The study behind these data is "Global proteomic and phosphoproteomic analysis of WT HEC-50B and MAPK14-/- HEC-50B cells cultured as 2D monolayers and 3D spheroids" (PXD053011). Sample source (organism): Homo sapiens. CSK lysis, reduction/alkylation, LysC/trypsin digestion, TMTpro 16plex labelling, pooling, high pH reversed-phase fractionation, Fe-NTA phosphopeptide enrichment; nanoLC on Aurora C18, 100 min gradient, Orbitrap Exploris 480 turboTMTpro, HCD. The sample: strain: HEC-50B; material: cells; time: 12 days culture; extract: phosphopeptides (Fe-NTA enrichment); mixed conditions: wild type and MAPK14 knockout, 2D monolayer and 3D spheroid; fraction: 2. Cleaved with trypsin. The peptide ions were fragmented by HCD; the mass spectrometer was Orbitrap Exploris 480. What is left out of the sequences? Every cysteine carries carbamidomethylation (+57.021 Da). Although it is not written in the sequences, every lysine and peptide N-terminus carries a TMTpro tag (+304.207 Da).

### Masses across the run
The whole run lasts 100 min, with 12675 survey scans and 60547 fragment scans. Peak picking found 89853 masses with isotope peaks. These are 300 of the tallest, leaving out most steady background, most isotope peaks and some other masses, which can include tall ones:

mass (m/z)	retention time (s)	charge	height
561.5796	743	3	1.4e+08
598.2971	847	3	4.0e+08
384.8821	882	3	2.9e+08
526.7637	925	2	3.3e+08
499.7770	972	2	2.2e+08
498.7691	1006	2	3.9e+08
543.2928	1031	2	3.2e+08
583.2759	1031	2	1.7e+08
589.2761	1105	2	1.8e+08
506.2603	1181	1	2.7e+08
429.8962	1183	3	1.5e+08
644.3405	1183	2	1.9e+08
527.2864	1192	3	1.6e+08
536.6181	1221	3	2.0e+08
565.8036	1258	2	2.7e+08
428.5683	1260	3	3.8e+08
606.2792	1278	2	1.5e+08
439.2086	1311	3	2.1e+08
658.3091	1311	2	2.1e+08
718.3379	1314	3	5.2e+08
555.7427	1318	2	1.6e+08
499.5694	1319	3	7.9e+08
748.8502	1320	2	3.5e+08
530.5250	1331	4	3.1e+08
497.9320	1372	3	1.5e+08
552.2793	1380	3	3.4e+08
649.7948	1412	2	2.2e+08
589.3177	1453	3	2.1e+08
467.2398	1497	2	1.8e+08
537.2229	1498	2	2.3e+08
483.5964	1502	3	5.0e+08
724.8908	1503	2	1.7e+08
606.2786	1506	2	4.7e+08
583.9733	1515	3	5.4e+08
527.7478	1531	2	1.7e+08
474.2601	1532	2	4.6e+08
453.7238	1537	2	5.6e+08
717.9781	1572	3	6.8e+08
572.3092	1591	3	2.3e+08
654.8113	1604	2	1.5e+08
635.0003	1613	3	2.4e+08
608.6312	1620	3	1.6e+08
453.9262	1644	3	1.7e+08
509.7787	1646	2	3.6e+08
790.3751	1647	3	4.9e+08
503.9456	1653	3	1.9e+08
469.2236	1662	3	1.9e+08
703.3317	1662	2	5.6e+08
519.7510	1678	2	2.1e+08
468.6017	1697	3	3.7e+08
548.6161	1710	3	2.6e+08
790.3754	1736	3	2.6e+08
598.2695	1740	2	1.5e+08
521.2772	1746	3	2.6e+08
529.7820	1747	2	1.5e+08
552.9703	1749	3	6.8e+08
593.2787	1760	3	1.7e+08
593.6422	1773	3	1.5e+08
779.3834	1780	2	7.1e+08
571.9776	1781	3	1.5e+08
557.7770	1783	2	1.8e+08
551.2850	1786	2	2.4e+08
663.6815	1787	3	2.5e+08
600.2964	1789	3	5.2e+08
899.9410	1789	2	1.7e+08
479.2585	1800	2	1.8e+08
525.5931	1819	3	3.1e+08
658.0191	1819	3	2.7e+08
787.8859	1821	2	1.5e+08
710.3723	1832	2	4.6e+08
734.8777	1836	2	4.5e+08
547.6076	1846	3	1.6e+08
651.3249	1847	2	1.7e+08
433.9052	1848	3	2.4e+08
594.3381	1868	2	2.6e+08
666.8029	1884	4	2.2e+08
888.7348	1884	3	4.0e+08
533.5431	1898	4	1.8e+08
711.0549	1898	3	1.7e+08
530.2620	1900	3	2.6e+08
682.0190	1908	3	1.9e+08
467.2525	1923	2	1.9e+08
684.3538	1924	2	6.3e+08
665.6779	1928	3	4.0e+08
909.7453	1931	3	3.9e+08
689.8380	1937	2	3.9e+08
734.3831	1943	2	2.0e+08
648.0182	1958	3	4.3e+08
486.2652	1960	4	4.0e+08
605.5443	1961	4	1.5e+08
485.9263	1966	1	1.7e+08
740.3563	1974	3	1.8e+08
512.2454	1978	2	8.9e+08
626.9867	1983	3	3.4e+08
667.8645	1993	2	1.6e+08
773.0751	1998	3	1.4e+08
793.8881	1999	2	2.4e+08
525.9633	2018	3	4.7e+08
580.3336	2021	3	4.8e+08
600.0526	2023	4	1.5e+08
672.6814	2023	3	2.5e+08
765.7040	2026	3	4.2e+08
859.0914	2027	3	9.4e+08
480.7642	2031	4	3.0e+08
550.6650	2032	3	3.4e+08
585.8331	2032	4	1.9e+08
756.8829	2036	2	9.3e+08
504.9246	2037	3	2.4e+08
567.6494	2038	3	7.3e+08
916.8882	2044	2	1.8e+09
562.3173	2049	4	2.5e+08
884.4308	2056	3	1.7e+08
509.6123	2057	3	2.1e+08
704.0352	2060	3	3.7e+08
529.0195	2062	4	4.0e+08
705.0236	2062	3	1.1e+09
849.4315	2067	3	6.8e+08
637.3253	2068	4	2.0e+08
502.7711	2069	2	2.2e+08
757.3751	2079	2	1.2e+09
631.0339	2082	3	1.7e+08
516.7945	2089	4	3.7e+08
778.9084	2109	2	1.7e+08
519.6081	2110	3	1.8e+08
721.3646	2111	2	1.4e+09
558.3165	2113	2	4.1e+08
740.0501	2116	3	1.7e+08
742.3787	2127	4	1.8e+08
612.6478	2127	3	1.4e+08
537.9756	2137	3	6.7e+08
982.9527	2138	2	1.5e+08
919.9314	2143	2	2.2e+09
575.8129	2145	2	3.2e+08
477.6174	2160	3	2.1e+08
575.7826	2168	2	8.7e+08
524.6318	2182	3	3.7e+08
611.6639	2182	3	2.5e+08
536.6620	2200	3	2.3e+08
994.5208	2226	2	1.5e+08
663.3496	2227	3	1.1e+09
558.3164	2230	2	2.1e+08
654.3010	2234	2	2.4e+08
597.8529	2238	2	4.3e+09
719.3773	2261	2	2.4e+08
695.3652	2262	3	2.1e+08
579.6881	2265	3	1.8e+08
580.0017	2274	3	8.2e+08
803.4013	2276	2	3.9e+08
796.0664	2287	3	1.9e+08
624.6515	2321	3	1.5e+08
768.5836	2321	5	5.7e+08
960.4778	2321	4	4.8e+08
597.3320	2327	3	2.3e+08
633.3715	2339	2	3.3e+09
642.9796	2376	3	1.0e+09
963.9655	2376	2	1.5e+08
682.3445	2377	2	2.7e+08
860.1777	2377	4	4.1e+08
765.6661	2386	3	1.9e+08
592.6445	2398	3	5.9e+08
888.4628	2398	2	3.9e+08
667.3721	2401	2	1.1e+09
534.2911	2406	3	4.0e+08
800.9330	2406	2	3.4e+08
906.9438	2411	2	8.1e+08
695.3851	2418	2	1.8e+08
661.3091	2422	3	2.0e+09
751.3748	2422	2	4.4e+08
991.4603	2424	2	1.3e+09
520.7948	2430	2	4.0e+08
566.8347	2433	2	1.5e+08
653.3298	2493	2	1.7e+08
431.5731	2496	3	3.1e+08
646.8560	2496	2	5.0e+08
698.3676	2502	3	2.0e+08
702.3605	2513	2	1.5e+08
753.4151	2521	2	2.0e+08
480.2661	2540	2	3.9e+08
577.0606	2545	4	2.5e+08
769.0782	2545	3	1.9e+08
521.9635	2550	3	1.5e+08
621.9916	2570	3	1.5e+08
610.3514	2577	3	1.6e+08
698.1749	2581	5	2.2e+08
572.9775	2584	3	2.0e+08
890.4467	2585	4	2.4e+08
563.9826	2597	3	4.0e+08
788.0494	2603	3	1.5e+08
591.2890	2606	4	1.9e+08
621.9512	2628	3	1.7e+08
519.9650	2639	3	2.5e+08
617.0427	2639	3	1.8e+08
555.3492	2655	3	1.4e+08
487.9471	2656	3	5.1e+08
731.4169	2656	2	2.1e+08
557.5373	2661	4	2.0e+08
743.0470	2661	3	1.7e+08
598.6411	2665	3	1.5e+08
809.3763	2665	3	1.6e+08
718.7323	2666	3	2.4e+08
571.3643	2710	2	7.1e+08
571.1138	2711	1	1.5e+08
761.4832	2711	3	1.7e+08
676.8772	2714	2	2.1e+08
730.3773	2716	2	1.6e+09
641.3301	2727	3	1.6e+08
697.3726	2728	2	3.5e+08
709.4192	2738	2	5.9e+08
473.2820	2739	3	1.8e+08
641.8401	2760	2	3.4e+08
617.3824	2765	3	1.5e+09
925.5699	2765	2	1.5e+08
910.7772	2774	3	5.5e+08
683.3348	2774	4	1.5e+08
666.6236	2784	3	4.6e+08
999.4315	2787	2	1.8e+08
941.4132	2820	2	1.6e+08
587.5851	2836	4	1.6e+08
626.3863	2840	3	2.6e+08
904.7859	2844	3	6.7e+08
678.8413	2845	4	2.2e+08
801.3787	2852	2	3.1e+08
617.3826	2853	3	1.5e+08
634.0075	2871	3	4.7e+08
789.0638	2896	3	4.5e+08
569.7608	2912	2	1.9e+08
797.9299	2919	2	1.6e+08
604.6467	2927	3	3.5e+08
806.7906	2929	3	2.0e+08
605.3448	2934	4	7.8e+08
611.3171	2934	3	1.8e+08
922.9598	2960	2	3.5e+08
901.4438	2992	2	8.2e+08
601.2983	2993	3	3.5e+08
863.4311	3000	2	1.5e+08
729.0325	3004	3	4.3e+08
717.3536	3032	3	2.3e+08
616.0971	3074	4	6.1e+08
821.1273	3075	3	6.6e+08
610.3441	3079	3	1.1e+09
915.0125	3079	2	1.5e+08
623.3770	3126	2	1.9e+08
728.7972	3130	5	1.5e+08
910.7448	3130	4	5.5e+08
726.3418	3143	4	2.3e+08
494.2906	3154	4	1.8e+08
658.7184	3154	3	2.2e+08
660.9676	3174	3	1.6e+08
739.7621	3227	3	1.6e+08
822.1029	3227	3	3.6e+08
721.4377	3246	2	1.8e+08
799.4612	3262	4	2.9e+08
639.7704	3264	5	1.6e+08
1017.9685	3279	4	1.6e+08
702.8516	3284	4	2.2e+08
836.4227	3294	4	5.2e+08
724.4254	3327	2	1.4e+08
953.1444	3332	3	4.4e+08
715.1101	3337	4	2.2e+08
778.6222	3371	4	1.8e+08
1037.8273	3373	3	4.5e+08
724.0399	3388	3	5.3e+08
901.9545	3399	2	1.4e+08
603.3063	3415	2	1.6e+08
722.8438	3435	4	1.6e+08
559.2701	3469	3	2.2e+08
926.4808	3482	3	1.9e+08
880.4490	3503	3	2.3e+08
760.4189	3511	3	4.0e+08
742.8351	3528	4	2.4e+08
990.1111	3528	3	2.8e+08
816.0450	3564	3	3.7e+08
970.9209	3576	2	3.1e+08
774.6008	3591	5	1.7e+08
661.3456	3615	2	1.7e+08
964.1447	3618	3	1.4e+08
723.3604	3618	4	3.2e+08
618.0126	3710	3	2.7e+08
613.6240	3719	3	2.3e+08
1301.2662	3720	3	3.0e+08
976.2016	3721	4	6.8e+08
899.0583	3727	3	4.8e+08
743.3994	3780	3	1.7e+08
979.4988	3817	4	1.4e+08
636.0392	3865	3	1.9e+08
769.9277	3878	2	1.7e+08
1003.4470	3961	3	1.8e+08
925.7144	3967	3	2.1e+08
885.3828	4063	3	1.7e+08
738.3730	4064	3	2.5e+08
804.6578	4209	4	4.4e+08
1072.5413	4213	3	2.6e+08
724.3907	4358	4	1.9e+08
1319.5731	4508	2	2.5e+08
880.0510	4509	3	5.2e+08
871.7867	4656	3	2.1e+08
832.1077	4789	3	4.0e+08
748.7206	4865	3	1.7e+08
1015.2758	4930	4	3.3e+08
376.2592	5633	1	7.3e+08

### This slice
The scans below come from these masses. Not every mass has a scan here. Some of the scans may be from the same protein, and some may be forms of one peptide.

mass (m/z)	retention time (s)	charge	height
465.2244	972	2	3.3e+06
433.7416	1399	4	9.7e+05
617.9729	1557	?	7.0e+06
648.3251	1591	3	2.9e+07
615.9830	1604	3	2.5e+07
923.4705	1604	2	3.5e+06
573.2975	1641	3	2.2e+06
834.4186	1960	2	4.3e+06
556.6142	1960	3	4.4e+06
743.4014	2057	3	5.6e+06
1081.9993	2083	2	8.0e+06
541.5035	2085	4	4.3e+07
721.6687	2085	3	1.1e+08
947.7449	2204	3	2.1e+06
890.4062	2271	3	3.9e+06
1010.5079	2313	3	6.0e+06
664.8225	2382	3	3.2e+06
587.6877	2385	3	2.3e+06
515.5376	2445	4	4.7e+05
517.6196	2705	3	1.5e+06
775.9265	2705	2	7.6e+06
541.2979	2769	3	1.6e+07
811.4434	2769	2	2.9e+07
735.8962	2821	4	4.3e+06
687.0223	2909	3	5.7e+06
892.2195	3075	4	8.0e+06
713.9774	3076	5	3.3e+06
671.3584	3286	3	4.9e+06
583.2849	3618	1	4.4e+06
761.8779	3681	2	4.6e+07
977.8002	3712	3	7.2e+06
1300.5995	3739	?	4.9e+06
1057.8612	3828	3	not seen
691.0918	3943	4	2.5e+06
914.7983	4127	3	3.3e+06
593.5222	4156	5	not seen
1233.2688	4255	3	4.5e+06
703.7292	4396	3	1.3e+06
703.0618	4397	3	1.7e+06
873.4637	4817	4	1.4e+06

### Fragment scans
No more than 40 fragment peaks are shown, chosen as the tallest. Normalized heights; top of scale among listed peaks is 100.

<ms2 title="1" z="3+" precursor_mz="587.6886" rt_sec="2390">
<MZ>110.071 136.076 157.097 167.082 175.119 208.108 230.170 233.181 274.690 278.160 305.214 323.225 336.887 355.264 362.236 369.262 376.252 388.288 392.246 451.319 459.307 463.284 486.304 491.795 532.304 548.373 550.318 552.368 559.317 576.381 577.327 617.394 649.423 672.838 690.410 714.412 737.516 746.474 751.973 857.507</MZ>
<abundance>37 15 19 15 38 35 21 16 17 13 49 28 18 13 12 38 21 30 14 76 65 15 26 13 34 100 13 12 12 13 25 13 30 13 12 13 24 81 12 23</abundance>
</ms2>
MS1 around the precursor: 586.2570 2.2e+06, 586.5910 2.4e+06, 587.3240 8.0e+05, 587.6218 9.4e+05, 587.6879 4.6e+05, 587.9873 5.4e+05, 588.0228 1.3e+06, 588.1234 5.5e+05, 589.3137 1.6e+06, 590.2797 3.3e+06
Assignment: KPT[Phospho]PPTK
Estimated confidence: 0.99
From: CD2-associated protein (CD2AP, Q9Y5K6)
Fragment ions: y4 746.47; y1 451.32; b3-H3PO4^2+ 459.31; cleaved tag 305.21; b1^2+ 369.26; y3 649.42; b1 737.52; y2 552.37

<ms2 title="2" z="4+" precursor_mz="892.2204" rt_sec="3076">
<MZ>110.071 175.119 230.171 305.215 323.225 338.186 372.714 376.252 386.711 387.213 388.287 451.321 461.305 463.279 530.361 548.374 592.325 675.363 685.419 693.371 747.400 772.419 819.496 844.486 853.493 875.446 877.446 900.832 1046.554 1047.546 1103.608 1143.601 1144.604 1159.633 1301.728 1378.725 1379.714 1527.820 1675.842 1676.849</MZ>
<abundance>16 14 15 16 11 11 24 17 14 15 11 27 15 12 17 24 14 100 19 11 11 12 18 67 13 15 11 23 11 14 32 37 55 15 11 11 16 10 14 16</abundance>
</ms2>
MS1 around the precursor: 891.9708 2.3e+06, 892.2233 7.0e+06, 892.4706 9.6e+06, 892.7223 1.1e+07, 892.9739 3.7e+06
Assignment: ASET[Phospho]PPPVAQPKPEAPHPGLETTLQER
Estimated confidence: 0.90
From: Coiled-coil and C2 domain-containing protein 1A (CC2D1A, Q6P1N0)
Fragment ions: b4-H3PO4 675.36; y10 1143.60; b1 376.25; cleaved tag 305.22; immonium H 110.07; y1 175.12; b3 592.33; b5-H3PO4 772.42; b2 463.28; y6 747.40; y9 1046.55

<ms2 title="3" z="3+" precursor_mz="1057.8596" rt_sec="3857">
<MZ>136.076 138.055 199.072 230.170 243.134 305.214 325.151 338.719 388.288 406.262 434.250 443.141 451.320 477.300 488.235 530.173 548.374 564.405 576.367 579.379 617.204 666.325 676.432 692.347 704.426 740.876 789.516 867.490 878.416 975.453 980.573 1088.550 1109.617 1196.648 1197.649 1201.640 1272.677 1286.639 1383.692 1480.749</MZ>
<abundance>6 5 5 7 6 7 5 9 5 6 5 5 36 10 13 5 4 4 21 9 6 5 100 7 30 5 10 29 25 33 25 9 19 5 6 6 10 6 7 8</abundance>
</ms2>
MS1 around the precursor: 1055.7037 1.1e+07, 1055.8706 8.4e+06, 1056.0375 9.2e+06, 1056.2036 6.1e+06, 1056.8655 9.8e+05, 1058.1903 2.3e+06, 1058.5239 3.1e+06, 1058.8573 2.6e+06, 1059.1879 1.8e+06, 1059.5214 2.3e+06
Assignment: TAVQYIESSDSEEIETS[Phospho]ELPQK
Estimated confidence: 0.25
Not ruled out: TAVQYIESSDS[Phospho]EEIETSELPQK (0.25); TAVQYIESS[Phospho]DSEEIETSELPQK (0.25); TAVQYIESSDSEEIET[Phospho]SELPQK (0.20)
From: Helicase-like transcription factor (HLTF, Q14527)
Fragment ions under the best match: y3 676.43; y1 451.32; b4 704.43; b5 867.49; b6 980.57; y12-H2O^2+ 878.42; b3 576.37; b7 1109.62; b2 477.30; y4 789.52; y3^2+ 338.72; y2 579.38; cleaved tag 305.21; b8 isotope 1197.65; immonium Y 136.08; b1 406.26; IE internal 243.13; b8 1196.65; a3 548.37

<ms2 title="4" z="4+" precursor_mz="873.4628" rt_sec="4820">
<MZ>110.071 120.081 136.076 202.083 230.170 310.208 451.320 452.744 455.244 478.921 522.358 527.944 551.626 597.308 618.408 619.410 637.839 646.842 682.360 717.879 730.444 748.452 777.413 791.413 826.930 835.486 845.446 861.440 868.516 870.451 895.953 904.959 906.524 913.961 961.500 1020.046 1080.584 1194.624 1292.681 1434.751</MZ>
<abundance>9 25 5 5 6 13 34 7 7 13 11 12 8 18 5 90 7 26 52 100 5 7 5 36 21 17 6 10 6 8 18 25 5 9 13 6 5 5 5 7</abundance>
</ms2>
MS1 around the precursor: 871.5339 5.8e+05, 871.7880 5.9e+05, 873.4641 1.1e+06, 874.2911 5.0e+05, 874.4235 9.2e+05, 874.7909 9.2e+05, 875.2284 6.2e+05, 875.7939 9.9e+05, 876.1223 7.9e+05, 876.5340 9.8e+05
Assignment: RAEQDSTTVAAFASSLVSGLNSSASEPAK selected as M+1
Estimated confidence: 0.95
From: N(6)-adenosine-methyltransferase catalytic subunit METTL3 (METTL3, Q86U44)
Fragment ions: b11^2+ 717.88; y3 619.41; b10^2+ 682.36; b12^2+ 791.41; y1 451.32; b9^2+ 646.84; immonium F 120.08; b15-H2O^2+ 904.96; b13^2+ 826.93; b8^2+ 597.31; y5 835.49; y3^2+ 310.21; b16-H2O^2+ 961.50; y2 522.36; b14-H2O^2+ 861.44; b15^2+ 913.96; b14^2+ 870.45; b9-H2O^2+ 637.84; y4 748.45; b11 1434.75; b5^2+ 452.74; b17^2+ 1020.05; y4-H2O 730.44; y6 906.52; NS internal 202.08; b9 1292.68; y9 1194.62; y8 1080.58

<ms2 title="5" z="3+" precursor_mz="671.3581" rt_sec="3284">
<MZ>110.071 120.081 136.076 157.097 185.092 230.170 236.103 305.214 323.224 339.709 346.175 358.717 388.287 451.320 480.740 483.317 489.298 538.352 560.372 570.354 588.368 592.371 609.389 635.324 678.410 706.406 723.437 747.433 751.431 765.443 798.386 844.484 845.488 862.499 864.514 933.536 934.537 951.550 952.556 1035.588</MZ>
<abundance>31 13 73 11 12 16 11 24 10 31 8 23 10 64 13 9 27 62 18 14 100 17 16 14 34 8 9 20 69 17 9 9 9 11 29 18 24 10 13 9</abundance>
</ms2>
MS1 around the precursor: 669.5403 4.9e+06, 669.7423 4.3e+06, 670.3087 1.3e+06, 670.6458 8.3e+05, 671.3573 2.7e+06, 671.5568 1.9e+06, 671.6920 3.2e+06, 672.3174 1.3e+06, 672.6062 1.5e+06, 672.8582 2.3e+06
Assignment: PSVYLSTPSS[Phospho]ASK
Estimated confidence: 0.90
Not ruled out: PSVYLSTPS[Phospho]SASK (0.10)
From: CD2-associated protein (CD2AP, Q9Y5K6)
Fragment ions under the best match: b3 588.37; immonium Y 136.08; b4 751.43; y1 451.32; y2 538.35; y4-H3PO4 678.41; y4-H3PO4^2+ 339.71; b5 864.51; b2 489.30; cleaved tag 305.21; a3 560.37; b6-H2O 933.54; y5-H3PO4 765.44; y3 609.39; b3-H2O 570.35; y6^2+ 480.74; PS internal 185.09; y6-H3PO4 862.50; PS-CO internal 157.10; b6 951.55; a4 723.44

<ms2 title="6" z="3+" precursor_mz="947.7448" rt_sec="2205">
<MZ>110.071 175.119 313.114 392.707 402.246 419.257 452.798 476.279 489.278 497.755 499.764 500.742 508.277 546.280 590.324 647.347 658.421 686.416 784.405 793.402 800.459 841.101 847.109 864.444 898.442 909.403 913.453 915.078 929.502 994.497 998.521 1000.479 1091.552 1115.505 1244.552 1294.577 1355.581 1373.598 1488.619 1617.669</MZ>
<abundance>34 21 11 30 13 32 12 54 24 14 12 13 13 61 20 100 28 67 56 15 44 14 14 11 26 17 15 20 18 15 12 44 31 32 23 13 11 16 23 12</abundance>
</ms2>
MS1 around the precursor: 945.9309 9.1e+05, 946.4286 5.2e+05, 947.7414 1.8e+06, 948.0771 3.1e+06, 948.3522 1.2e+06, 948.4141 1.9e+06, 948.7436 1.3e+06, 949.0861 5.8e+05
Assignment: NGPLNES[Phospho]QEDEEDSEHGTSLNR
Estimated confidence: 0.99
From: Serine/threonine-protein kinase TAO3 (TAOK3, Q9H2K8)
Fragment ions: y6 647.35; b4 686.42; y7 784.41; b2 476.28; b5 800.46; y9 1000.48; immonium H 110.07; y10 1115.51; b1 419.26; y7^2+ 392.71; a4 658.42; y4 489.28; y13 1488.62; y11 1244.55; y1 175.12; y5 590.32; parent-H3PO4^3+ 915.08; b6 929.50; y12 1373.60; y8 913.45; y9^2+ 500.74; y3 402.25; b7-H3PO4 998.52; y14 1617.67; y12-H2O 1355.58

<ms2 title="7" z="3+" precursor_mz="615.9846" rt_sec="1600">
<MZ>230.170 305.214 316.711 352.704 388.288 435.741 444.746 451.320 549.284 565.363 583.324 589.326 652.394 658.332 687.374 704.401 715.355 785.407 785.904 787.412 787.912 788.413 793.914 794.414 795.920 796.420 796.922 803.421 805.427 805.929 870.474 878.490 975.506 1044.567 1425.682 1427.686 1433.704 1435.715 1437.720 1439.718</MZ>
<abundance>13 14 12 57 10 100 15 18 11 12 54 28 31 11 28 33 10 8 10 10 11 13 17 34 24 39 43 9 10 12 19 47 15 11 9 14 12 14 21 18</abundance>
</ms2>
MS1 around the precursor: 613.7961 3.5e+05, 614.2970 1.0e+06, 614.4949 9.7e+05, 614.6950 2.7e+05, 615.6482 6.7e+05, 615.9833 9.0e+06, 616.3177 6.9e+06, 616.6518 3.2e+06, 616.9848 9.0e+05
Assignment: QRDPS[Phospho]PESNK
Estimated confidence: 0.99
From: Polyhomeotic-like protein 3 (PHC3, Q8NDX5)
Fragment ions: b5-H3PO4^2+ 435.74; b3^2+ 352.70; parent-H3PO4^3+ 583.32; y5 878.49; b3 704.40; y3 652.39; b3-NH3 687.37; b5-H3PO4 870.47; y1 451.32; cleaved tag 305.21; y2 565.36; y7-H3PO4 1044.57

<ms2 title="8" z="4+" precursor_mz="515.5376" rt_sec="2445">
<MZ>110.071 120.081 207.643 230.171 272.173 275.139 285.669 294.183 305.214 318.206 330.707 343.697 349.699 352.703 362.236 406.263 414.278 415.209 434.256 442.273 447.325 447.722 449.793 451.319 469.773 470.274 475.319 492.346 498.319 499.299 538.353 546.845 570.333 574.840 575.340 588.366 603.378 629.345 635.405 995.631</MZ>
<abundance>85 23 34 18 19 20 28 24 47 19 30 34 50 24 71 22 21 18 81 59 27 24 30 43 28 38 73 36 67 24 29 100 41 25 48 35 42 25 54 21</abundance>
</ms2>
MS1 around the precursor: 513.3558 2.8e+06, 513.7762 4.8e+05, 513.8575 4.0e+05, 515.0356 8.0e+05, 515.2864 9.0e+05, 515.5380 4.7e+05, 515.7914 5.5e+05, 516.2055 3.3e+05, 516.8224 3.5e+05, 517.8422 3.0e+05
Assignment: HQQIPLHS[Phospho]PPSK selected as M+2
Estimated confidence: 0.99
From: Polyhomeotic-like protein 3 (PHC3, Q8NDX5)
Fragment ions: immonium H 110.07; b1 442.27; y3 635.41; b3^2+ 349.70; y8-H3PO4^2+ isotope 575.34; cleaved tag 305.21; y1 451.32; b2 570.33; y6-H3PO4^2+ isotope 470.27; y2 538.35; y6-H3PO4^2+ 469.77; b2^2+ 285.67; y8-H3PO4^2+ 574.84; a1 414.28; y3^2+ 318.21

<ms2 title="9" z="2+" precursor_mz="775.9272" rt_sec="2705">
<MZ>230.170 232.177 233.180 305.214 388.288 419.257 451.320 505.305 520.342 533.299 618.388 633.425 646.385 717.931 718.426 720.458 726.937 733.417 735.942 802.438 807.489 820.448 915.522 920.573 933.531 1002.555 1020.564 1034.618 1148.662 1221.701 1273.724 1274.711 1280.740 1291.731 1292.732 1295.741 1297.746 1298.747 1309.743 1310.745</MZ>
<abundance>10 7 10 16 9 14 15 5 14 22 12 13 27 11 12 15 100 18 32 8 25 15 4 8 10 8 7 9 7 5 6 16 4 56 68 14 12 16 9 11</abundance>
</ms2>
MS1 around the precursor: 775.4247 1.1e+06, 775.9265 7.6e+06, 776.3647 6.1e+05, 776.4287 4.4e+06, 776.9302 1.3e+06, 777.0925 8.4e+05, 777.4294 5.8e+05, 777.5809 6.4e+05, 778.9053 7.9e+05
Assignment: NNLSSLS[Phospho]K
Estimated confidence: 0.99
From: Vesicle-trafficking protein SEC22b (SEC22B, O75396)
Fragment ions: parent-H3PO4^2+ 726.94; b3 646.39; y5-H3PO4 807.49; b2 533.30; b4 733.42; cleaved tag 305.21; y4-H3PO4 720.46; b5 820.45; y1 451.32; y2-H3PO4 520.34; b1 419.26; y3-H3PO4 633.43; a3 618.39; b6 933.53; y7-H3PO4 1034.62; y6-H3PO4 920.57; b7-H3PO4 1002.56; b5-H2O 802.44; a2 505.31; b6-H2O 915.52

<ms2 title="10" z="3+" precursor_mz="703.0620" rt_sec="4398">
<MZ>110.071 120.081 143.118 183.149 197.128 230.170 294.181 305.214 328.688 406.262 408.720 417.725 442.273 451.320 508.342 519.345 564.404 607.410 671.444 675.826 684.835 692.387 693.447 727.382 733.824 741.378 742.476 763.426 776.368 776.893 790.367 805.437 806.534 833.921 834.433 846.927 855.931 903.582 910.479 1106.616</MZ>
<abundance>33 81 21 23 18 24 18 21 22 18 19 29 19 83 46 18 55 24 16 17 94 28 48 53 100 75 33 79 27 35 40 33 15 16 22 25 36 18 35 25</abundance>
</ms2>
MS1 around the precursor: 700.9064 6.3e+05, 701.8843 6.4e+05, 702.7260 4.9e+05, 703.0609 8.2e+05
Assignment: ANTTAFLT[Phospho]PLEIK
Estimated confidence: 0.99
From: CD2-associated protein (CD2AP, Q9Y5K6)
Fragment ions: y1 451.32; immonium F 120.08; b5 763.43; y2 564.40; y3 693.45; b4 692.39; b8-H3PO4 1106.62; cleaved tag 305.21; y5 903.58; y4 806.53

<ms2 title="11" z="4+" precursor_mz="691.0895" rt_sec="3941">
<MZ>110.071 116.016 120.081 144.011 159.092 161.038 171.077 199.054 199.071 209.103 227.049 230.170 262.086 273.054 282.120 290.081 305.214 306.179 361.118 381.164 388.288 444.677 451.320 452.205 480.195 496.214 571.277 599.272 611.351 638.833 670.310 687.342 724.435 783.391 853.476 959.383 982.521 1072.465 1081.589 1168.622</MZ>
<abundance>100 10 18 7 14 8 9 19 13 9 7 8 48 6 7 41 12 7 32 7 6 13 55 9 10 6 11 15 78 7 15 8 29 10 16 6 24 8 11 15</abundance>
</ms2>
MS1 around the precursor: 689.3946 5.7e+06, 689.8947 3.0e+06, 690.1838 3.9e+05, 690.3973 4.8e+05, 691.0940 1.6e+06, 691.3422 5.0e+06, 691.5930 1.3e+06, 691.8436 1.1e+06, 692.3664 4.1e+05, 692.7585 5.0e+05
Assignment: KT[Phospho]AS[Phospho]GFM[Oxidation]LQCELCK
Estimated confidence: 0.85
Not ruled out: something unlisted (0.15)
From: Lysine-specific demethylase 5A (KDM5A, P29375)
Fragment ions: y2 611.35; y1 451.32; y3 724.44; immonium F 120.08; y4 853.48; cleaved tag 305.21; y2^2+ 306.18

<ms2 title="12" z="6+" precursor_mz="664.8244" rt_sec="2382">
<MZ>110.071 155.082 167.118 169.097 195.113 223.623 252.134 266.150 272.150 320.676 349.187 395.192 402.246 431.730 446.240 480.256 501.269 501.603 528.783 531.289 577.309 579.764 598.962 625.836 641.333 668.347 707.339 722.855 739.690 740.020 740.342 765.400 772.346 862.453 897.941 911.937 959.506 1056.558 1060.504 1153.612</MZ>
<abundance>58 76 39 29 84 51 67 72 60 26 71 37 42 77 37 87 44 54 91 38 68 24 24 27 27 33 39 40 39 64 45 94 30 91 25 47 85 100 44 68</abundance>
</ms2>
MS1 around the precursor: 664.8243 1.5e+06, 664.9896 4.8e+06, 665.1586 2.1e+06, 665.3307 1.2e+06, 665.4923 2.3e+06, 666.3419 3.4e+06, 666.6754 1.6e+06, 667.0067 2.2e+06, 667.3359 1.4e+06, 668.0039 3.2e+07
Assignment: QYGEHRHS[Phospho]YPGSHPAEPPAPPGPPPPPPHEGLGR
Estimated confidence: 0.85
Not ruled out: QYGEHRHSYPGS[Phospho]HPAEPPAPPGPPPPPPHEGLGR (0.05)
From: Protein ELFN1 (ELFN1, P0C7U0)
Fragment ions under the best match: y10 1056.56; y7 765.40; y10^2+ 528.78; y8 862.45; y9^2+ 480.26; y9 959.51; PP internal 195.11; y8^2+ 431.73; PG internal 155.08; y5^2+ 266.15; PPGP internal 349.19; y11 1153.61; y11^2+ 577.31; PPG internal 252.13; immonium H 110.07; y15^3+ isotope 501.60; b13-H3PO4^2+ 911.94; b16-H3PO4^2+ 1060.50; y15^3+ 501.27; y4 402.25; b9-H3PO4^2+ 722.86; PP-CO internal 167.12; y5 531.29; PAEP internal 395.19; PPGPP internal 446.24; y6 668.35; b17^3+ 772.35; PA internal 169.10; y12^2+ 625.84

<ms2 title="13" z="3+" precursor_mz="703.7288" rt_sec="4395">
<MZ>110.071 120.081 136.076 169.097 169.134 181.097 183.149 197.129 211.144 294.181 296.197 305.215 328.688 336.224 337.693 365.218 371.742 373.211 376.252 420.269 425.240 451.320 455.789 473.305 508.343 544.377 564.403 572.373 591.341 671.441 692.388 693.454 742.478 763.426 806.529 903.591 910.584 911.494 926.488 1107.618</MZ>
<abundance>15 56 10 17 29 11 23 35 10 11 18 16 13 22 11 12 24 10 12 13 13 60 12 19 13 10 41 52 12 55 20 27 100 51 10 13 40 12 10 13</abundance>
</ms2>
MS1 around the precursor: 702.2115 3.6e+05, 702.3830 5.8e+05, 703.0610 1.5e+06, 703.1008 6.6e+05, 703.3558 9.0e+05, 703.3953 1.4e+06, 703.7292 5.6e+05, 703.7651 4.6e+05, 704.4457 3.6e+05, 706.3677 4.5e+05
Assignment: ANTTAFLT[Phospho]PLEIK selected as M+2
Estimated confidence: 0.98
From: CD2-associated protein (CD2AP, Q9Y5K6)
Fragment ions: y1 451.32; immonium F 120.08; b5 763.43; y2 564.40; y3 693.45; b4 692.39; cleaved tag 305.22; y5 903.59; b3 591.34; b1 376.25; y4 806.53

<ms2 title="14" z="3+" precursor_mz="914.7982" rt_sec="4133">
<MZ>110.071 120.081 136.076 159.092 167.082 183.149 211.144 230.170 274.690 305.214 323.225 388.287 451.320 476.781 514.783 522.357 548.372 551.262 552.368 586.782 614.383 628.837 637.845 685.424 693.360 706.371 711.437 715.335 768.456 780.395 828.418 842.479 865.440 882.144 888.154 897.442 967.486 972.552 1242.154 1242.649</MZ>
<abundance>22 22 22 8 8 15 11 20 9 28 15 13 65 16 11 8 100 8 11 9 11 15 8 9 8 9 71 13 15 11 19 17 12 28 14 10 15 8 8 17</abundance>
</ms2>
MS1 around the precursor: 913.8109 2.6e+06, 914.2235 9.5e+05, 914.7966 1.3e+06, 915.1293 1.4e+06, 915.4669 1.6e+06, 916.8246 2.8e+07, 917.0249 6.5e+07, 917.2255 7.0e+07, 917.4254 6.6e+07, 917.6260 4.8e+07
Assignment: ST[Phospho]AALSGEAASCSPIIMPYK
Estimated confidence: 0.45
Not ruled out: S[Phospho]TAALSGEAASCSPIIMPYK (0.45)
From: Ensconsin (MAP7, Q14244)
Fragment ions under the best match: y3 711.44; y1 451.32; cleaved tag 305.21; parent-H3PO4^3+ 882.14; immonium Y 136.08; b5 828.42; y4 842.48; b4 715.34; y2 614.38; b6-H2O 897.44

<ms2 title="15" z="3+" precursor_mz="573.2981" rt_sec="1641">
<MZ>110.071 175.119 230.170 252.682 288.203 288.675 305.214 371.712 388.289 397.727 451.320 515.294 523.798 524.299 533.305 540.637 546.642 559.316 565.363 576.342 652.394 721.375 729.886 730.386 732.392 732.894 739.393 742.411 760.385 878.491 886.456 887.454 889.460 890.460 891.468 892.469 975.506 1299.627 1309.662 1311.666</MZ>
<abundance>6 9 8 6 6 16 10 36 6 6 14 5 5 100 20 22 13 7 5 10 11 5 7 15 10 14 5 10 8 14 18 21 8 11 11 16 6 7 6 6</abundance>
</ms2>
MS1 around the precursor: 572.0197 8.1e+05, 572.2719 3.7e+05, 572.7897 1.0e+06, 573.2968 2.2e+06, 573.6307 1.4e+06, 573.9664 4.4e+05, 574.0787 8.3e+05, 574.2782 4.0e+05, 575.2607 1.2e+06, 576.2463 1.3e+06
Against scan 7, the neutral mass is about 128.06 Da lighter. Recurring here: scan 7's y1, y2, y3 and y5. Shifted by that mass, divided by the ion's charge: scan 7's b3 to 576.34 (b2 here), b3^2+ to 288.68 (b2^2+ here).
Assignment: RDPS[Phospho]PESNK
Estimated confidence: 0.99
From: Polyhomeotic-like protein 3 (PHC3, Q8NDX5)
Fragment ions: b4-H3PO4^2+ 371.71; parent-H3PO4^3+ 540.64; b2^2+ 288.68; y1 451.32; y5 878.49; y3 652.39; b2 576.34; b4-H3PO4 742.41; cleaved tag 305.21; b2-NH3 559.32; y2 565.36

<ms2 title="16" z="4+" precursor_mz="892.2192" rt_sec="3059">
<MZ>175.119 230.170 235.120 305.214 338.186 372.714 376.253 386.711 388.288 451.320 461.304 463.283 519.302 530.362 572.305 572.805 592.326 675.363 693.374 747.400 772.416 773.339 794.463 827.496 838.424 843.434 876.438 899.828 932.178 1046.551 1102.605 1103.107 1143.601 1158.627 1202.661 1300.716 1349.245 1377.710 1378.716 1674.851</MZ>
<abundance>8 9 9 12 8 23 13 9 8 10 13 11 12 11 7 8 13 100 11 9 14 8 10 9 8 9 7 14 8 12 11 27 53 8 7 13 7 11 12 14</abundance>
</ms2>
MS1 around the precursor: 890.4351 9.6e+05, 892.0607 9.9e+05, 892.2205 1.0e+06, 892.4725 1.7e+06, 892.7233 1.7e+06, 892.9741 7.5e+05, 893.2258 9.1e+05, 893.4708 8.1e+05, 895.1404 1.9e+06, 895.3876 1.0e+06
Same precursor as scan 2 and at about the same time. Recurring here: that scan's b1, b2, b3, y1, y6, y9 and y10.
Assignment: ASET[Phospho]PPPVAQPKPEAPHPGLETTLQER
Estimated confidence: 0.99
From: Coiled-coil and C2 domain-containing protein 1A (CC2D1A, Q6P1N0)
Fragment ions: b4-H3PO4 675.36; y10 1143.60; y17^2+ isotope 1103.11; y15 1674.85; b5-H3PO4 772.42; b3 592.33; b1 376.25; cleaved tag 305.21; y9 1046.55; y12 isotope 1378.72; y17^2+ 1102.61; PK internal 530.36; y12 1377.71; b2 463.28; y6 747.40; PH internal 235.12; PKPEA internal 827.50; y1 175.12; y10^2+ isotope 572.81; b4 773.34; y7 876.44; y10^2+ 572.31

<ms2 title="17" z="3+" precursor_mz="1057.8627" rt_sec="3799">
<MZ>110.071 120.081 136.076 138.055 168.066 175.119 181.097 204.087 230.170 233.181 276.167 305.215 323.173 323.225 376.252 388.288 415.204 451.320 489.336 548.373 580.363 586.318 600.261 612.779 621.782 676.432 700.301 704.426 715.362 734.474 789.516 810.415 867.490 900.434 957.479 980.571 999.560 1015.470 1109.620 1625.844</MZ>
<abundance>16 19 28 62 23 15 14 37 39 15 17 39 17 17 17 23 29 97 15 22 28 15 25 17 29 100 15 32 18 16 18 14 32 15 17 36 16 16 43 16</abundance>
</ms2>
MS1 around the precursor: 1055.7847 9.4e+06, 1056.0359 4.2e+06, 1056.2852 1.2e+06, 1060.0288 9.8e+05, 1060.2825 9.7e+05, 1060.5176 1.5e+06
Assignment: TAVQYIESSDSEEIETS[Phospho]ELPQK
Estimated confidence: 0.30
Not ruled out: TAVQYIESSDSEEIET[Phospho]SELPQK (0.20); TAVQYIESS[Phospho]DSEEIETSELPQK (0.15); TAVQYIESSDS[Phospho]EEIETSELPQK (0.15); something unlisted (0.20)
From: Helicase-like transcription factor (HLTF, Q14527), if the peptide is right
Fragment ions under the best match: y3 676.43; y1 451.32; b7 1109.62; cleaved tag 305.22; b6 980.57; b5 867.49; b4 704.43; immonium Y 136.08; a3 548.37; y4 789.52

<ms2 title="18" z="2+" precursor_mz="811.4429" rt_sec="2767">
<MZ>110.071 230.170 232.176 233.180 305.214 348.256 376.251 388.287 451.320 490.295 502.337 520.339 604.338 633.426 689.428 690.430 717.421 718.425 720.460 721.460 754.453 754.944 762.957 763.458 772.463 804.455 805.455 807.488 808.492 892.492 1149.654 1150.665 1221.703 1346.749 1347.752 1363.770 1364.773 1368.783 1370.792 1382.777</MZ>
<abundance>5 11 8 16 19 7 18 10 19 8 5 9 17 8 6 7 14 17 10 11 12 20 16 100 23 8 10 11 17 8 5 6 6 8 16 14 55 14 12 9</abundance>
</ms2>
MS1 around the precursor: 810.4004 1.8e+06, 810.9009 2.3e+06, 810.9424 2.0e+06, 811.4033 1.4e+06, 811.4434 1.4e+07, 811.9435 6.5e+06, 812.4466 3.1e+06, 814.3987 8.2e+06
Compared with scan 9, this peptide measures about 71.03 Da heavier. Shared peaks include that scan's y1. Moved by the same mass: scan 9's b1 to 490.30 (b2 here), b2 to 604.34 (b3 here), b3 to 717.42 (b4 here), b4 to 804.46 (b5 here).
Assignment: ANNLSSLS[Phospho]K
Estimated confidence: 0.95
From: Vesicle-trafficking protein SEC22b (SEC22B, O75396)
Fragment ions: cleaved tag 305.21; y1 451.32; b1 376.25; b3 604.34; b4 717.42; y5-H3PO4 807.49; y4-H3PO4 720.46; y2-H3PO4 520.34; b2 490.30; b5 804.46; y3-H3PO4 633.43; a1 348.26; a4 689.43

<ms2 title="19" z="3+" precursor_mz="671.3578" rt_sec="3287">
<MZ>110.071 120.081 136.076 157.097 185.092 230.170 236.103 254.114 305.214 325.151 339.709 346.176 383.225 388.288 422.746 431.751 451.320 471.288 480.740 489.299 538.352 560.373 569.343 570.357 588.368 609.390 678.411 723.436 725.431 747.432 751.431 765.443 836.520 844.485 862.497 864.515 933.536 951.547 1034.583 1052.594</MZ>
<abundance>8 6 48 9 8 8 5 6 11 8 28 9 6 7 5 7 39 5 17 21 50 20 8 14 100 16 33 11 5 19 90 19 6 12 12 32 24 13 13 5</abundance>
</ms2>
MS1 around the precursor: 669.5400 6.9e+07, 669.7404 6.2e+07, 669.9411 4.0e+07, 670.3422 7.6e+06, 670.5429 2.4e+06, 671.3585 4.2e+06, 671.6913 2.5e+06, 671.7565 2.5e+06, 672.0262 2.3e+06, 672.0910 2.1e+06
Same precursor as scan 5 and at about the same time. The peaks in common include that scan's b3, b4, b5, b6, y1, y2, y3 and y6^2+.
Assignment: PSVYLSTPSS[Phospho]ASK
Estimated confidence: 0.90
Not ruled out: PSVYLSTPS[Phospho]SASK (0.05)
From: CD2-associated protein (CD2AP, Q9Y5K6)
Fragment ions under the best match: b3 588.37; b4 751.43; y2 538.35; immonium Y 136.08; y1 451.32; y4-H3PO4 678.41; b5 864.52; y4-H3PO4^2+ 339.71; b6-H2O 933.54; b2 489.30; a3 560.37; y5-H3PO4 765.44; y6^2+ 480.74; y3 609.39; b3-H2O 570.36; b6 951.55; b7-H2O 1034.58; y6-H3PO4 862.50; cleaved tag 305.21; a4 723.44; PS-CO internal 157.10; PS internal 185.09; y6-H3PO4^2+ 431.75; y5-H3PO4^2+ 383.23; a5 836.52; b7 1052.59; b2-H2O 471.29

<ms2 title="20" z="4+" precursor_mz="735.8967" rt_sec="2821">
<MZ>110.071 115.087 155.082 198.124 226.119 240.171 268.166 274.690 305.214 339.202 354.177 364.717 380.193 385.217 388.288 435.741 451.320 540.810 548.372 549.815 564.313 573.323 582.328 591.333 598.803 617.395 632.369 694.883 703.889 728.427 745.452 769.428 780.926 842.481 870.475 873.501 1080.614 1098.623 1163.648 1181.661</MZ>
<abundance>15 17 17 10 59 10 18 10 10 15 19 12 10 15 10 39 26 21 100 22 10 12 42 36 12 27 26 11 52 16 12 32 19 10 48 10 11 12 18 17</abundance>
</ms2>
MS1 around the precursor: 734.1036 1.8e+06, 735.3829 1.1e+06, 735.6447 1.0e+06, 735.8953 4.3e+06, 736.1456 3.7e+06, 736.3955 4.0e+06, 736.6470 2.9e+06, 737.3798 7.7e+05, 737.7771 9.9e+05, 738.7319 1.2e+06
Assignment: QAGAHTPLTPQPGLAPQQQS[Phospho]PK
Estimated confidence: 0.99
From: Granule associated Rac and RHOG effector protein 1 (GARRE1, O15063)
Fragment ions: y2 548.37; PQ internal 226.12; b11^2+ 703.89; b6 870.48; b9-H2O^2+ 582.33; b6^2+ 435.74; b9^2+ 591.33; b5 769.43; y3-H3PO4 617.40; y1 451.32; b4 632.37; y7-H3PO4^2+ 549.82; b8^2+ 540.81; PQQ internal 354.18; b13^2+ 780.93; PGL internal 268.17; b9-H2O 1163.65; b9 1181.66; PG internal 155.08; immonium H 110.07; PGLA internal 339.20; b5^2+ 385.22; y7-H3PO4 1098.62; y7^2+ 598.80; y4-H3PO4 745.45; b8 1080.61; b11-H2O^2+ 694.88; PQ-CO internal 198.12; PQPGLA internal 564.31; PQPG internal 380.19; a6 842.48; cleaved tag 305.21; y2^2+ 274.69

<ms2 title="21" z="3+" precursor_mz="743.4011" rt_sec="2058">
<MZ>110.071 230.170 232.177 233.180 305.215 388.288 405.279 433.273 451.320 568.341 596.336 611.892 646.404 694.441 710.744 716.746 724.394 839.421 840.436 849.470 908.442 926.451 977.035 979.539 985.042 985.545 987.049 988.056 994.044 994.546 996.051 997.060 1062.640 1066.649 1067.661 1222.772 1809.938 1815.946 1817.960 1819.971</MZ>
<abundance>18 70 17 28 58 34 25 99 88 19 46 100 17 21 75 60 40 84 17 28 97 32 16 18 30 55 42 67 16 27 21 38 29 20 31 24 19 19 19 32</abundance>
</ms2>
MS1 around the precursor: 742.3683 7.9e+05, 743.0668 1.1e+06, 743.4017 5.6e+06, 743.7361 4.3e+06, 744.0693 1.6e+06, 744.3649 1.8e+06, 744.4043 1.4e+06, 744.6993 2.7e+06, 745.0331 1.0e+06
Assignment: QYQDS[Phospho]PNQKK
Estimated confidence: 0.99
From: m7GpppN-mRNA hydrolase (DCP2, Q8IU60)
Fragment ions: y5^2+ 611.89; b1 433.27; b5-H3PO4 908.44; y1 451.32; b4 839.42; parent-H3PO4^3+ 710.74; cleaved tag 305.22; b2 596.34; b3 724.39; y9-H3PO4^2+ 849.47; a1 405.28; y5 1222.77; a2 568.34; y6-H3PO4^2+ 646.40

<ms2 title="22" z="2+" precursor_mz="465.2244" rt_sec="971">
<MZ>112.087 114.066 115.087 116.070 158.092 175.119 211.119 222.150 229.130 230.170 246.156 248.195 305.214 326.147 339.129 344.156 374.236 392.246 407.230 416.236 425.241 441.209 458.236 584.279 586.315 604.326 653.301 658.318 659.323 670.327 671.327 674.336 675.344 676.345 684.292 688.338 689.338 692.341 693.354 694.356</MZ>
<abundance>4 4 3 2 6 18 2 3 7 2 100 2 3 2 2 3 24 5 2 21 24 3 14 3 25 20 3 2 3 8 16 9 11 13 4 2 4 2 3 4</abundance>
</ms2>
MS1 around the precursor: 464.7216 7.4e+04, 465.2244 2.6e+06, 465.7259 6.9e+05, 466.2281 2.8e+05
Assignment: no confident match

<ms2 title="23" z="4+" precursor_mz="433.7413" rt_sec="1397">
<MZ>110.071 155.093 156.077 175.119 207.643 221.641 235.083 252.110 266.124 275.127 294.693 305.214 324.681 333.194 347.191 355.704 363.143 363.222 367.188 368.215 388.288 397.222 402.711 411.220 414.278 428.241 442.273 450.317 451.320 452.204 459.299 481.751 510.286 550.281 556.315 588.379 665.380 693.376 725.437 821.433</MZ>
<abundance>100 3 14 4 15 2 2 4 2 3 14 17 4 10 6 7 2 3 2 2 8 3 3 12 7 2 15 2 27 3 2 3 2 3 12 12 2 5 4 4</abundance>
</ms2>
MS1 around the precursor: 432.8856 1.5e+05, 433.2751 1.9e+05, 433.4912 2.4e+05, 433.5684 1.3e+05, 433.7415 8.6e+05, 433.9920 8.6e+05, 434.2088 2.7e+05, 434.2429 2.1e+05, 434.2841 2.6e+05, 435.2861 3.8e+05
Assignment: HNHQWHHK
Estimated confidence: 0.99
From: Zinc transporter ZIP10 (SLC39A10, Q9ULF5)
Fragment ions: immonium H 110.07; y1 451.32; cleaved tag 305.21; b1 442.27; y2^2+ 294.69; b2 556.32; y2 588.38; b4^2+ 411.22; a1 414.28; b3^2+ 347.19; b3 693.38; b4 821.43; y3 725.44; NH internal 252.11; HH internal 275.13; HQW internal 452.20; y3^2+ 363.22; b4-NH3^2+ 402.71; b1^2+ 221.64; HQ internal 266.12; a3 665.38

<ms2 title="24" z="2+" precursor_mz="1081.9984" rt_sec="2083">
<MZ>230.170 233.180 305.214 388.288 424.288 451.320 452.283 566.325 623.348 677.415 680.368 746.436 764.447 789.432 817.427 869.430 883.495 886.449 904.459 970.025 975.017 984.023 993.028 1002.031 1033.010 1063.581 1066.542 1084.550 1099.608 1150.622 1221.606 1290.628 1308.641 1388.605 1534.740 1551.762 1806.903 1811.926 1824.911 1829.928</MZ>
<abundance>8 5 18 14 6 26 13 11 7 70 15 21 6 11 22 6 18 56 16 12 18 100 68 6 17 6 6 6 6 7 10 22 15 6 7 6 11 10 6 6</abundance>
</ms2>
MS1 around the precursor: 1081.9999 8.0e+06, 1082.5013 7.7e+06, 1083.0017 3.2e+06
Assignment: FNGGHSPT[Phospho]HS[Phospho]PEK
Estimated confidence: 0.90
Not ruled out: FNGGHS[Phospho]PTHS[Phospho]PEK (0.05)
From: CD2-associated protein (CD2AP, Q9Y5K6)
Fragment ions under the best match: y3 677.42; b6-H2O 886.45; y1 451.32; b5 817.43; y4-H3PO4 746.44; cleaved tag 305.21; y5-H3PO4 883.50; parent-H3PO4^2+ 1033.01; b6 904.46; b4 680.37; b1 452.28; a5 789.43; b2 566.33; b9-H3PO4 1221.61; b3 623.35; b10-H3PO4 1388.61; b8-H3PO4 1084.55; a1 424.29

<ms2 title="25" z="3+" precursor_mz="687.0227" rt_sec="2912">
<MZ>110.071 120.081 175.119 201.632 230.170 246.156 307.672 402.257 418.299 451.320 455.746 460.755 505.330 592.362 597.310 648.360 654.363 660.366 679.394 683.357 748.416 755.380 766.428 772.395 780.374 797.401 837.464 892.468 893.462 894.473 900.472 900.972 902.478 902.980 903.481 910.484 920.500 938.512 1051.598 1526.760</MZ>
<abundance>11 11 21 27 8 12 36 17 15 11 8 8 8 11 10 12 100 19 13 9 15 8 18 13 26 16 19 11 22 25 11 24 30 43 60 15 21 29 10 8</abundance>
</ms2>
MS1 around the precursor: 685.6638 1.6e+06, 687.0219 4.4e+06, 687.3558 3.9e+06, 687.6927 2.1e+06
Assignment: LSSSSATLLNS[Phospho]PDRAR
Estimated confidence: 0.99
From: Ensconsin (MAP7, Q14244)
Fragment ions: parent-H3PO4^3+ 654.36; y5^2+ 307.67; b7 938.51; y3^2+ 201.63; b7-H2O 920.50; y1 175.12; b6 837.46; b5 766.43; y3 402.26; y7-H3PO4 797.40; b1 418.30; y8-H3PO4 910.48; b5-H2O 748.42; b4 679.39; y15-H3PO4^2+ 772.40; y2 246.16; b3 592.36; y5-NH3 597.31; b8 1051.60; y6-H3PO4 683.36; b2 505.33; y8-H3PO4^2+ 455.75

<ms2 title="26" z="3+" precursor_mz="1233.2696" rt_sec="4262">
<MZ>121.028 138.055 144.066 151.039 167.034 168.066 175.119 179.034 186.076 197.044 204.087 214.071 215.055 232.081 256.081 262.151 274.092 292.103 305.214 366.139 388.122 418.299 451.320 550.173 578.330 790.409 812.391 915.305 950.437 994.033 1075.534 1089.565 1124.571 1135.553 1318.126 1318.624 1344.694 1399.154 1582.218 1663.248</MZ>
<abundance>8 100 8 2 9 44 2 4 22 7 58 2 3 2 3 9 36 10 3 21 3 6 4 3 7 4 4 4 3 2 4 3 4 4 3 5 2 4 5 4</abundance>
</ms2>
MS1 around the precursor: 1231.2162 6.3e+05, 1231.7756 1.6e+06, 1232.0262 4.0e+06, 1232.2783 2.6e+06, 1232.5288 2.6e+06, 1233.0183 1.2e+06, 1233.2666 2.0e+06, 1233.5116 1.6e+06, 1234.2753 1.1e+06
Assignment: HSSGEQDTSTLPS[Phospho]PPLLTTVEDVNQDNK
Estimated confidence: 0.35
Not ruled out: HSSGEQDTS[Phospho]TLPSPPLLTTVEDVNQDNK (0.05); HSSGEQDTST[Phospho]LPSPPLLTTVEDVNQDNK (0.05); WSDEQCASQVMQT[Phospho]GQQHPQTHRQLK selected as M+1 (0.05); something unlisted (0.50)
From: Granule associated Rac and RHOG effector protein 1 (GARRE1, O15063), if the peptide is right
Fragment ions under the best match: y1 451.32; cleaved tag 305.21; y15^2+ 994.03

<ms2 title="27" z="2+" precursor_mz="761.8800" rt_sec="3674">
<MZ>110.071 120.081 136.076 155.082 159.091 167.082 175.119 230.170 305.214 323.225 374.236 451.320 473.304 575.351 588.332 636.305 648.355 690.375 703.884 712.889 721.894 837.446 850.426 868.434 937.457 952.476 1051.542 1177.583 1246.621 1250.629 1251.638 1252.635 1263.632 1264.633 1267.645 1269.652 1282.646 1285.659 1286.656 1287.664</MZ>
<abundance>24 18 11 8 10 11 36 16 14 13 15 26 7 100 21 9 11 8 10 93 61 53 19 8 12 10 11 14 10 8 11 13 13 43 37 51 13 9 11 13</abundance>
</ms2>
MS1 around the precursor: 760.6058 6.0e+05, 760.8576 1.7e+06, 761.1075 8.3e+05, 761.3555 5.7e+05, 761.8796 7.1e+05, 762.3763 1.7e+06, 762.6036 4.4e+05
Assignment: S[Phospho]VDFDSLTVR
Estimated confidence: 0.99
From: CD2-associated protein (CD2AP, Q9Y5K6)
Fragment ions: y5 575.35; parent-H3PO4^2+ 712.89; y7 837.45; y1 175.12; b3-H3PO4 588.33; b5-H3PO4 850.43; immonium F 120.08; cleaved tag 305.21; b6-H3PO4 937.46; y9 1051.54; y8 952.48; y6 690.38; b2-H3PO4 473.30

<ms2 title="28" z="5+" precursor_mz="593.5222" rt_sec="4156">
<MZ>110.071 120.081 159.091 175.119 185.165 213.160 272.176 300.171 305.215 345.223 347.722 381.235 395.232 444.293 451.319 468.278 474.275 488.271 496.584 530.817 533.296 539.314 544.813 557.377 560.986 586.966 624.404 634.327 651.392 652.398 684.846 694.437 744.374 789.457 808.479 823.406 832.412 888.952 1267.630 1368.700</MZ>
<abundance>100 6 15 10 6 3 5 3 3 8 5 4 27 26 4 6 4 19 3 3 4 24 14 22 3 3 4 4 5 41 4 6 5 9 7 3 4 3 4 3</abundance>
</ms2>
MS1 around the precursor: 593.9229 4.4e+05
Assignment: YALHWLVLGTHTSDEQNHLVVAR
Estimated confidence: 0.99
From: Histone-binding protein RBBP7 (RBBP7, Q16576)
Fragment ions: immonium H 110.07; b3 652.40; b4^2+ 395.23; y4 444.29; b2 539.31; y5 557.38; b5^2+ 488.27; immonium W 159.09; b6^2+ 544.81; y1 175.12; b4 789.46; y3 345.22; y7 808.48; b1 468.28; LV-CO internal 185.17; y6 694.44; WL-CO internal 272.18; y6^2+ 347.72; y13-H2O^2+ 744.37; y9^2+ 533.30; y15^2+ 832.41; y11^2+ 634.33; y11 1267.63; a3 624.40; y12^2+ 684.85; WL internal 300.17; y16^2+ 888.95; cleaved tag 305.22; y12 1368.70; y15-H2O^2+ 823.41; LV internal 213.16

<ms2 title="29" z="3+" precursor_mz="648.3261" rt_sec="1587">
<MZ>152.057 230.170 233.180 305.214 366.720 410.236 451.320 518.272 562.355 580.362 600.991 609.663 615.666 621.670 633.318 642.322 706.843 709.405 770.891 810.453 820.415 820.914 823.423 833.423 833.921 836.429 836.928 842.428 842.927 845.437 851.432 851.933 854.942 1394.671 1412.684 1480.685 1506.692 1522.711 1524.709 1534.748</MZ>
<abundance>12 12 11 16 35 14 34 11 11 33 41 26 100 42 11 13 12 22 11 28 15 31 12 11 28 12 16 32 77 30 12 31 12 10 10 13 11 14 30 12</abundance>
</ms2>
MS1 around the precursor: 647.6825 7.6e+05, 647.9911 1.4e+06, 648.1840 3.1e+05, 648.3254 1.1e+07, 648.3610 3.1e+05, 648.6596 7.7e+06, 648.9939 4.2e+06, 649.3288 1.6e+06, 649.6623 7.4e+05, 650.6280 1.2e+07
Assignment: TRTS[Phospho]SSETEEK
Estimated confidence: 0.65
Not ruled out: T[Phospho]RTSSSETEEK (0.25); TRT[Phospho]SSSETEEK (0.05)
From: CD2-associated protein (CD2AP, Q9Y5K6)
Fragment ions under the best match: parent-H3PO4^3+ 615.67; b4-H3PO4^2+ 366.72; y1 451.32; y2 580.36; y4 810.45; y3 709.41; cleaved tag 305.21; b5-H3PO4^2+ 410.24; parent-H2O^3+ 642.32; b9-H3PO4^2+ 633.32; y2-H2O 562.36; b7-H3PO4^2+ 518.27; b10-H3PO4 1394.67

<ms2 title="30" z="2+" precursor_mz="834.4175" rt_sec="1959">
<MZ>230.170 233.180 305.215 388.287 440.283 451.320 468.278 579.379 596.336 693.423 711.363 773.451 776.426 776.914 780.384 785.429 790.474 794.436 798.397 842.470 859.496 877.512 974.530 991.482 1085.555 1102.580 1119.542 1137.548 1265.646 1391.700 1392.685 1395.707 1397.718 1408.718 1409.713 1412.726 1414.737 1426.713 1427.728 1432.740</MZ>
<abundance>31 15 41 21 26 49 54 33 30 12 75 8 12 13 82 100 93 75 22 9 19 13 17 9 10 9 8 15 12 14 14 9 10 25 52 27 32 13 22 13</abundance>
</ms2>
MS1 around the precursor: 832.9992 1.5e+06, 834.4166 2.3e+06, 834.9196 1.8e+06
Assignment: YQDS[Phospho]PNQK
Estimated confidence: 0.99
From: m7GpppN-mRNA hydrolase (DCP2, Q8IU60)
Fragment ions: parent-H3PO4^2+ 785.43; y4 790.47; b4-H3PO4 780.38; b3 711.36; b1 468.28; y1 451.32; cleaved tag 305.22; y2 579.38; b2 596.34; a1 440.28; y5-H3PO4 859.50; y6-H3PO4 974.53; y3 693.42; b6-H3PO4 991.48; y7-H3PO4 1102.58; y4-NH3 773.45; b7-H3PO4 1119.54

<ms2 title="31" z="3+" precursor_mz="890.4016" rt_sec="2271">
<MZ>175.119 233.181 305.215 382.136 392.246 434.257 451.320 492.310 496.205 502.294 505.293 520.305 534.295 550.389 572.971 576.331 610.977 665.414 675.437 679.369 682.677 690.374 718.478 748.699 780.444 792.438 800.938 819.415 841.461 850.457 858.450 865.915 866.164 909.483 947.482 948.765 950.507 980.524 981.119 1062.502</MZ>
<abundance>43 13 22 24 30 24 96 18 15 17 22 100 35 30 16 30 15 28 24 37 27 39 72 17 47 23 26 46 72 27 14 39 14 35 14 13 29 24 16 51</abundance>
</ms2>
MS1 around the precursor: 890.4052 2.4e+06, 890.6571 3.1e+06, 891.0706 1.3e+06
Assignment: EAANEAGDSS[Phospho]QDEAEDDVK selected as M+1
Estimated confidence: 0.70
Not ruled out: EAANEAGDS[Phospho]SQDEAEDDVK selected as M+1 (0.30)
From: DNA-directed RNA polymerase III subunit RPC5 (POLR3E, Q9NVU0)
Fragment ions under the best match: y1 451.32; b8 1062.50; y4 780.44; b5 819.42; b4 690.37; y5 909.48; y2 550.39; b3 576.33; y3 665.41; b1 434.26; y6 980.52; b2 505.29; cleaved tag 305.22; b7 947.48

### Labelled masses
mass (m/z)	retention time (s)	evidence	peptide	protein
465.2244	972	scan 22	no label	-
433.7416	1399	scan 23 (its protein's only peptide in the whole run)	HNHQWHHK	SLC39A10 (rests on one peptide)
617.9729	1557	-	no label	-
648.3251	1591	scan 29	TRTS[Phospho]SSETEEK (site uncertain)	CD2AP
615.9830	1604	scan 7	QRDPS[Phospho]PESNK	PHC3
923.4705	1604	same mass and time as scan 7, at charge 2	QRDPS[Phospho]PESNK	PHC3
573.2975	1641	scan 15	RDPS[Phospho]PESNK	PHC3
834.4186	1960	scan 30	YQDS[Phospho]PNQK	DCP2
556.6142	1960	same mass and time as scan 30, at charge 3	YQDS[Phospho]PNQK	DCP2
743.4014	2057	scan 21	QYQDS[Phospho]PNQKK	DCP2
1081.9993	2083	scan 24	FNGGHSPT[Phospho]HS[Phospho]PEK (site uncertain)	CD2AP
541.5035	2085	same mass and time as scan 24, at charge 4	FNGGHSPT[Phospho]HS[Phospho]PEK (site uncertain)	CD2AP
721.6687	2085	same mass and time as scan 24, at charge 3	FNGGHSPT[Phospho]HS[Phospho]PEK (site uncertain)	CD2AP
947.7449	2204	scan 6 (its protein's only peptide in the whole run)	NGPLNES[Phospho]QEDEEDSEHGTSLNR	TAOK3 (rests on one peptide)
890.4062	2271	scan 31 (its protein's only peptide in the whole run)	EAANEAGDSS[Phospho]QDEAEDDVK selected as M+1 (site uncertain)	POLR3E (rests on one peptide)
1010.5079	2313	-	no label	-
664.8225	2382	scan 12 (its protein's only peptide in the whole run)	QYGEHRHS[Phospho]YPGSHPAEPPAPPGPPPPPPHEGLGR (site uncertain)	ELFN1 (rests on one peptide)
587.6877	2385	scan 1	KPT[Phospho]PPTK	CD2AP
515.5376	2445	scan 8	HQQIPLHS[Phospho]PPSK selected as M+2	PHC3
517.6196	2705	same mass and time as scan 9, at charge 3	NNLSSLS[Phospho]K	SEC22B
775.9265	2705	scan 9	NNLSSLS[Phospho]K	SEC22B
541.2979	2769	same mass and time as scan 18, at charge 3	ANNLSSLS[Phospho]K	SEC22B
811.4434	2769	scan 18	ANNLSSLS[Phospho]K	SEC22B
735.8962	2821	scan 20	QAGAHTPLTPQPGLAPQQQS[Phospho]PK	GARRE1
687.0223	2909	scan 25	LSSSSATLLNS[Phospho]PDRAR	MAP7
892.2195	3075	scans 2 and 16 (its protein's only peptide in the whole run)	ASET[Phospho]PPPVAQPKPEAPHPGLETTLQER	CC2D1A (rests on one peptide)
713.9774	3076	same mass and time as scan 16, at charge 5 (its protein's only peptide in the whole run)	ASET[Phospho]PPPVAQPKPEAPHPGLETTLQER	CC2D1A (rests on one peptide)
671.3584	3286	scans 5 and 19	PSVYLSTPSS[Phospho]ASK (site uncertain)	CD2AP
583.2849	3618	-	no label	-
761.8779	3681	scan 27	S[Phospho]VDFDSLTVR	CD2AP
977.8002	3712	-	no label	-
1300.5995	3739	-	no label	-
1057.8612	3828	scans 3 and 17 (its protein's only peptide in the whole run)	TAVQYIESSDSEEIETS[Phospho]ELPQK (only a guess)	HLTF, if the peptide is right (rests on one peptide)
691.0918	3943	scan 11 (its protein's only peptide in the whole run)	KT[Phospho]AS[Phospho]GFM[Oxidation]LQCELCK	KDM5A (rests on one peptide)
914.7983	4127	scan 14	ST[Phospho]AALSGEAASCSPIIMPYK (site uncertain)	MAP7
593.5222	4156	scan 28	YALHWLVLGTHTSDEQNHLVVAR	RBBP7
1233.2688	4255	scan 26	HSSGEQDTSTLPS[Phospho]PPLLTTVEDVNQDNK (only a guess)	GARRE1, if the peptide is right
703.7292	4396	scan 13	ANTTAFLT[Phospho]PLEIK selected as M+2	CD2AP
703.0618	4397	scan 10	ANTTAFLT[Phospho]PLEIK	CD2AP
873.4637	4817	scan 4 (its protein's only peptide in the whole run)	RAEQDSTTVAAFASSLVSGLNSSASEPAK selected as M+1	METTL3 (rests on one peptide)

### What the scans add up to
- Scans 1, 5, 10, 13, 19, 24, 27 and 29: 6 peptides of CD2-associated protein (CD2AP, Q9Y5K6). These scans cover residues 229-239, 391-397, 458-467, 505-517 and 545-570 of its 639 residues.
- Scans 7, 8 and 15: 3 peptides of Polyhomeotic-like protein 3 (PHC3, Q8NDX5). These scans cover residues 259-268 and 308-319 of its 983 residues.
- Scans 9 and 18: 2 peptides of Vesicle-trafficking protein SEC22b (SEC22B, O75396). These scans cover residues 170-178 of its 215 residues.
- Scans 14 and 25: 2 peptides of Ensconsin (MAP7, Q14244). These scans cover residues 199-214 and 242-261 of its 749 residues.
- Scans 21 and 30: 2 peptides of m7GpppN-mRNA hydrolase (DCP2, Q8IU60). These scans cover residues 325-334 of its 420 residues.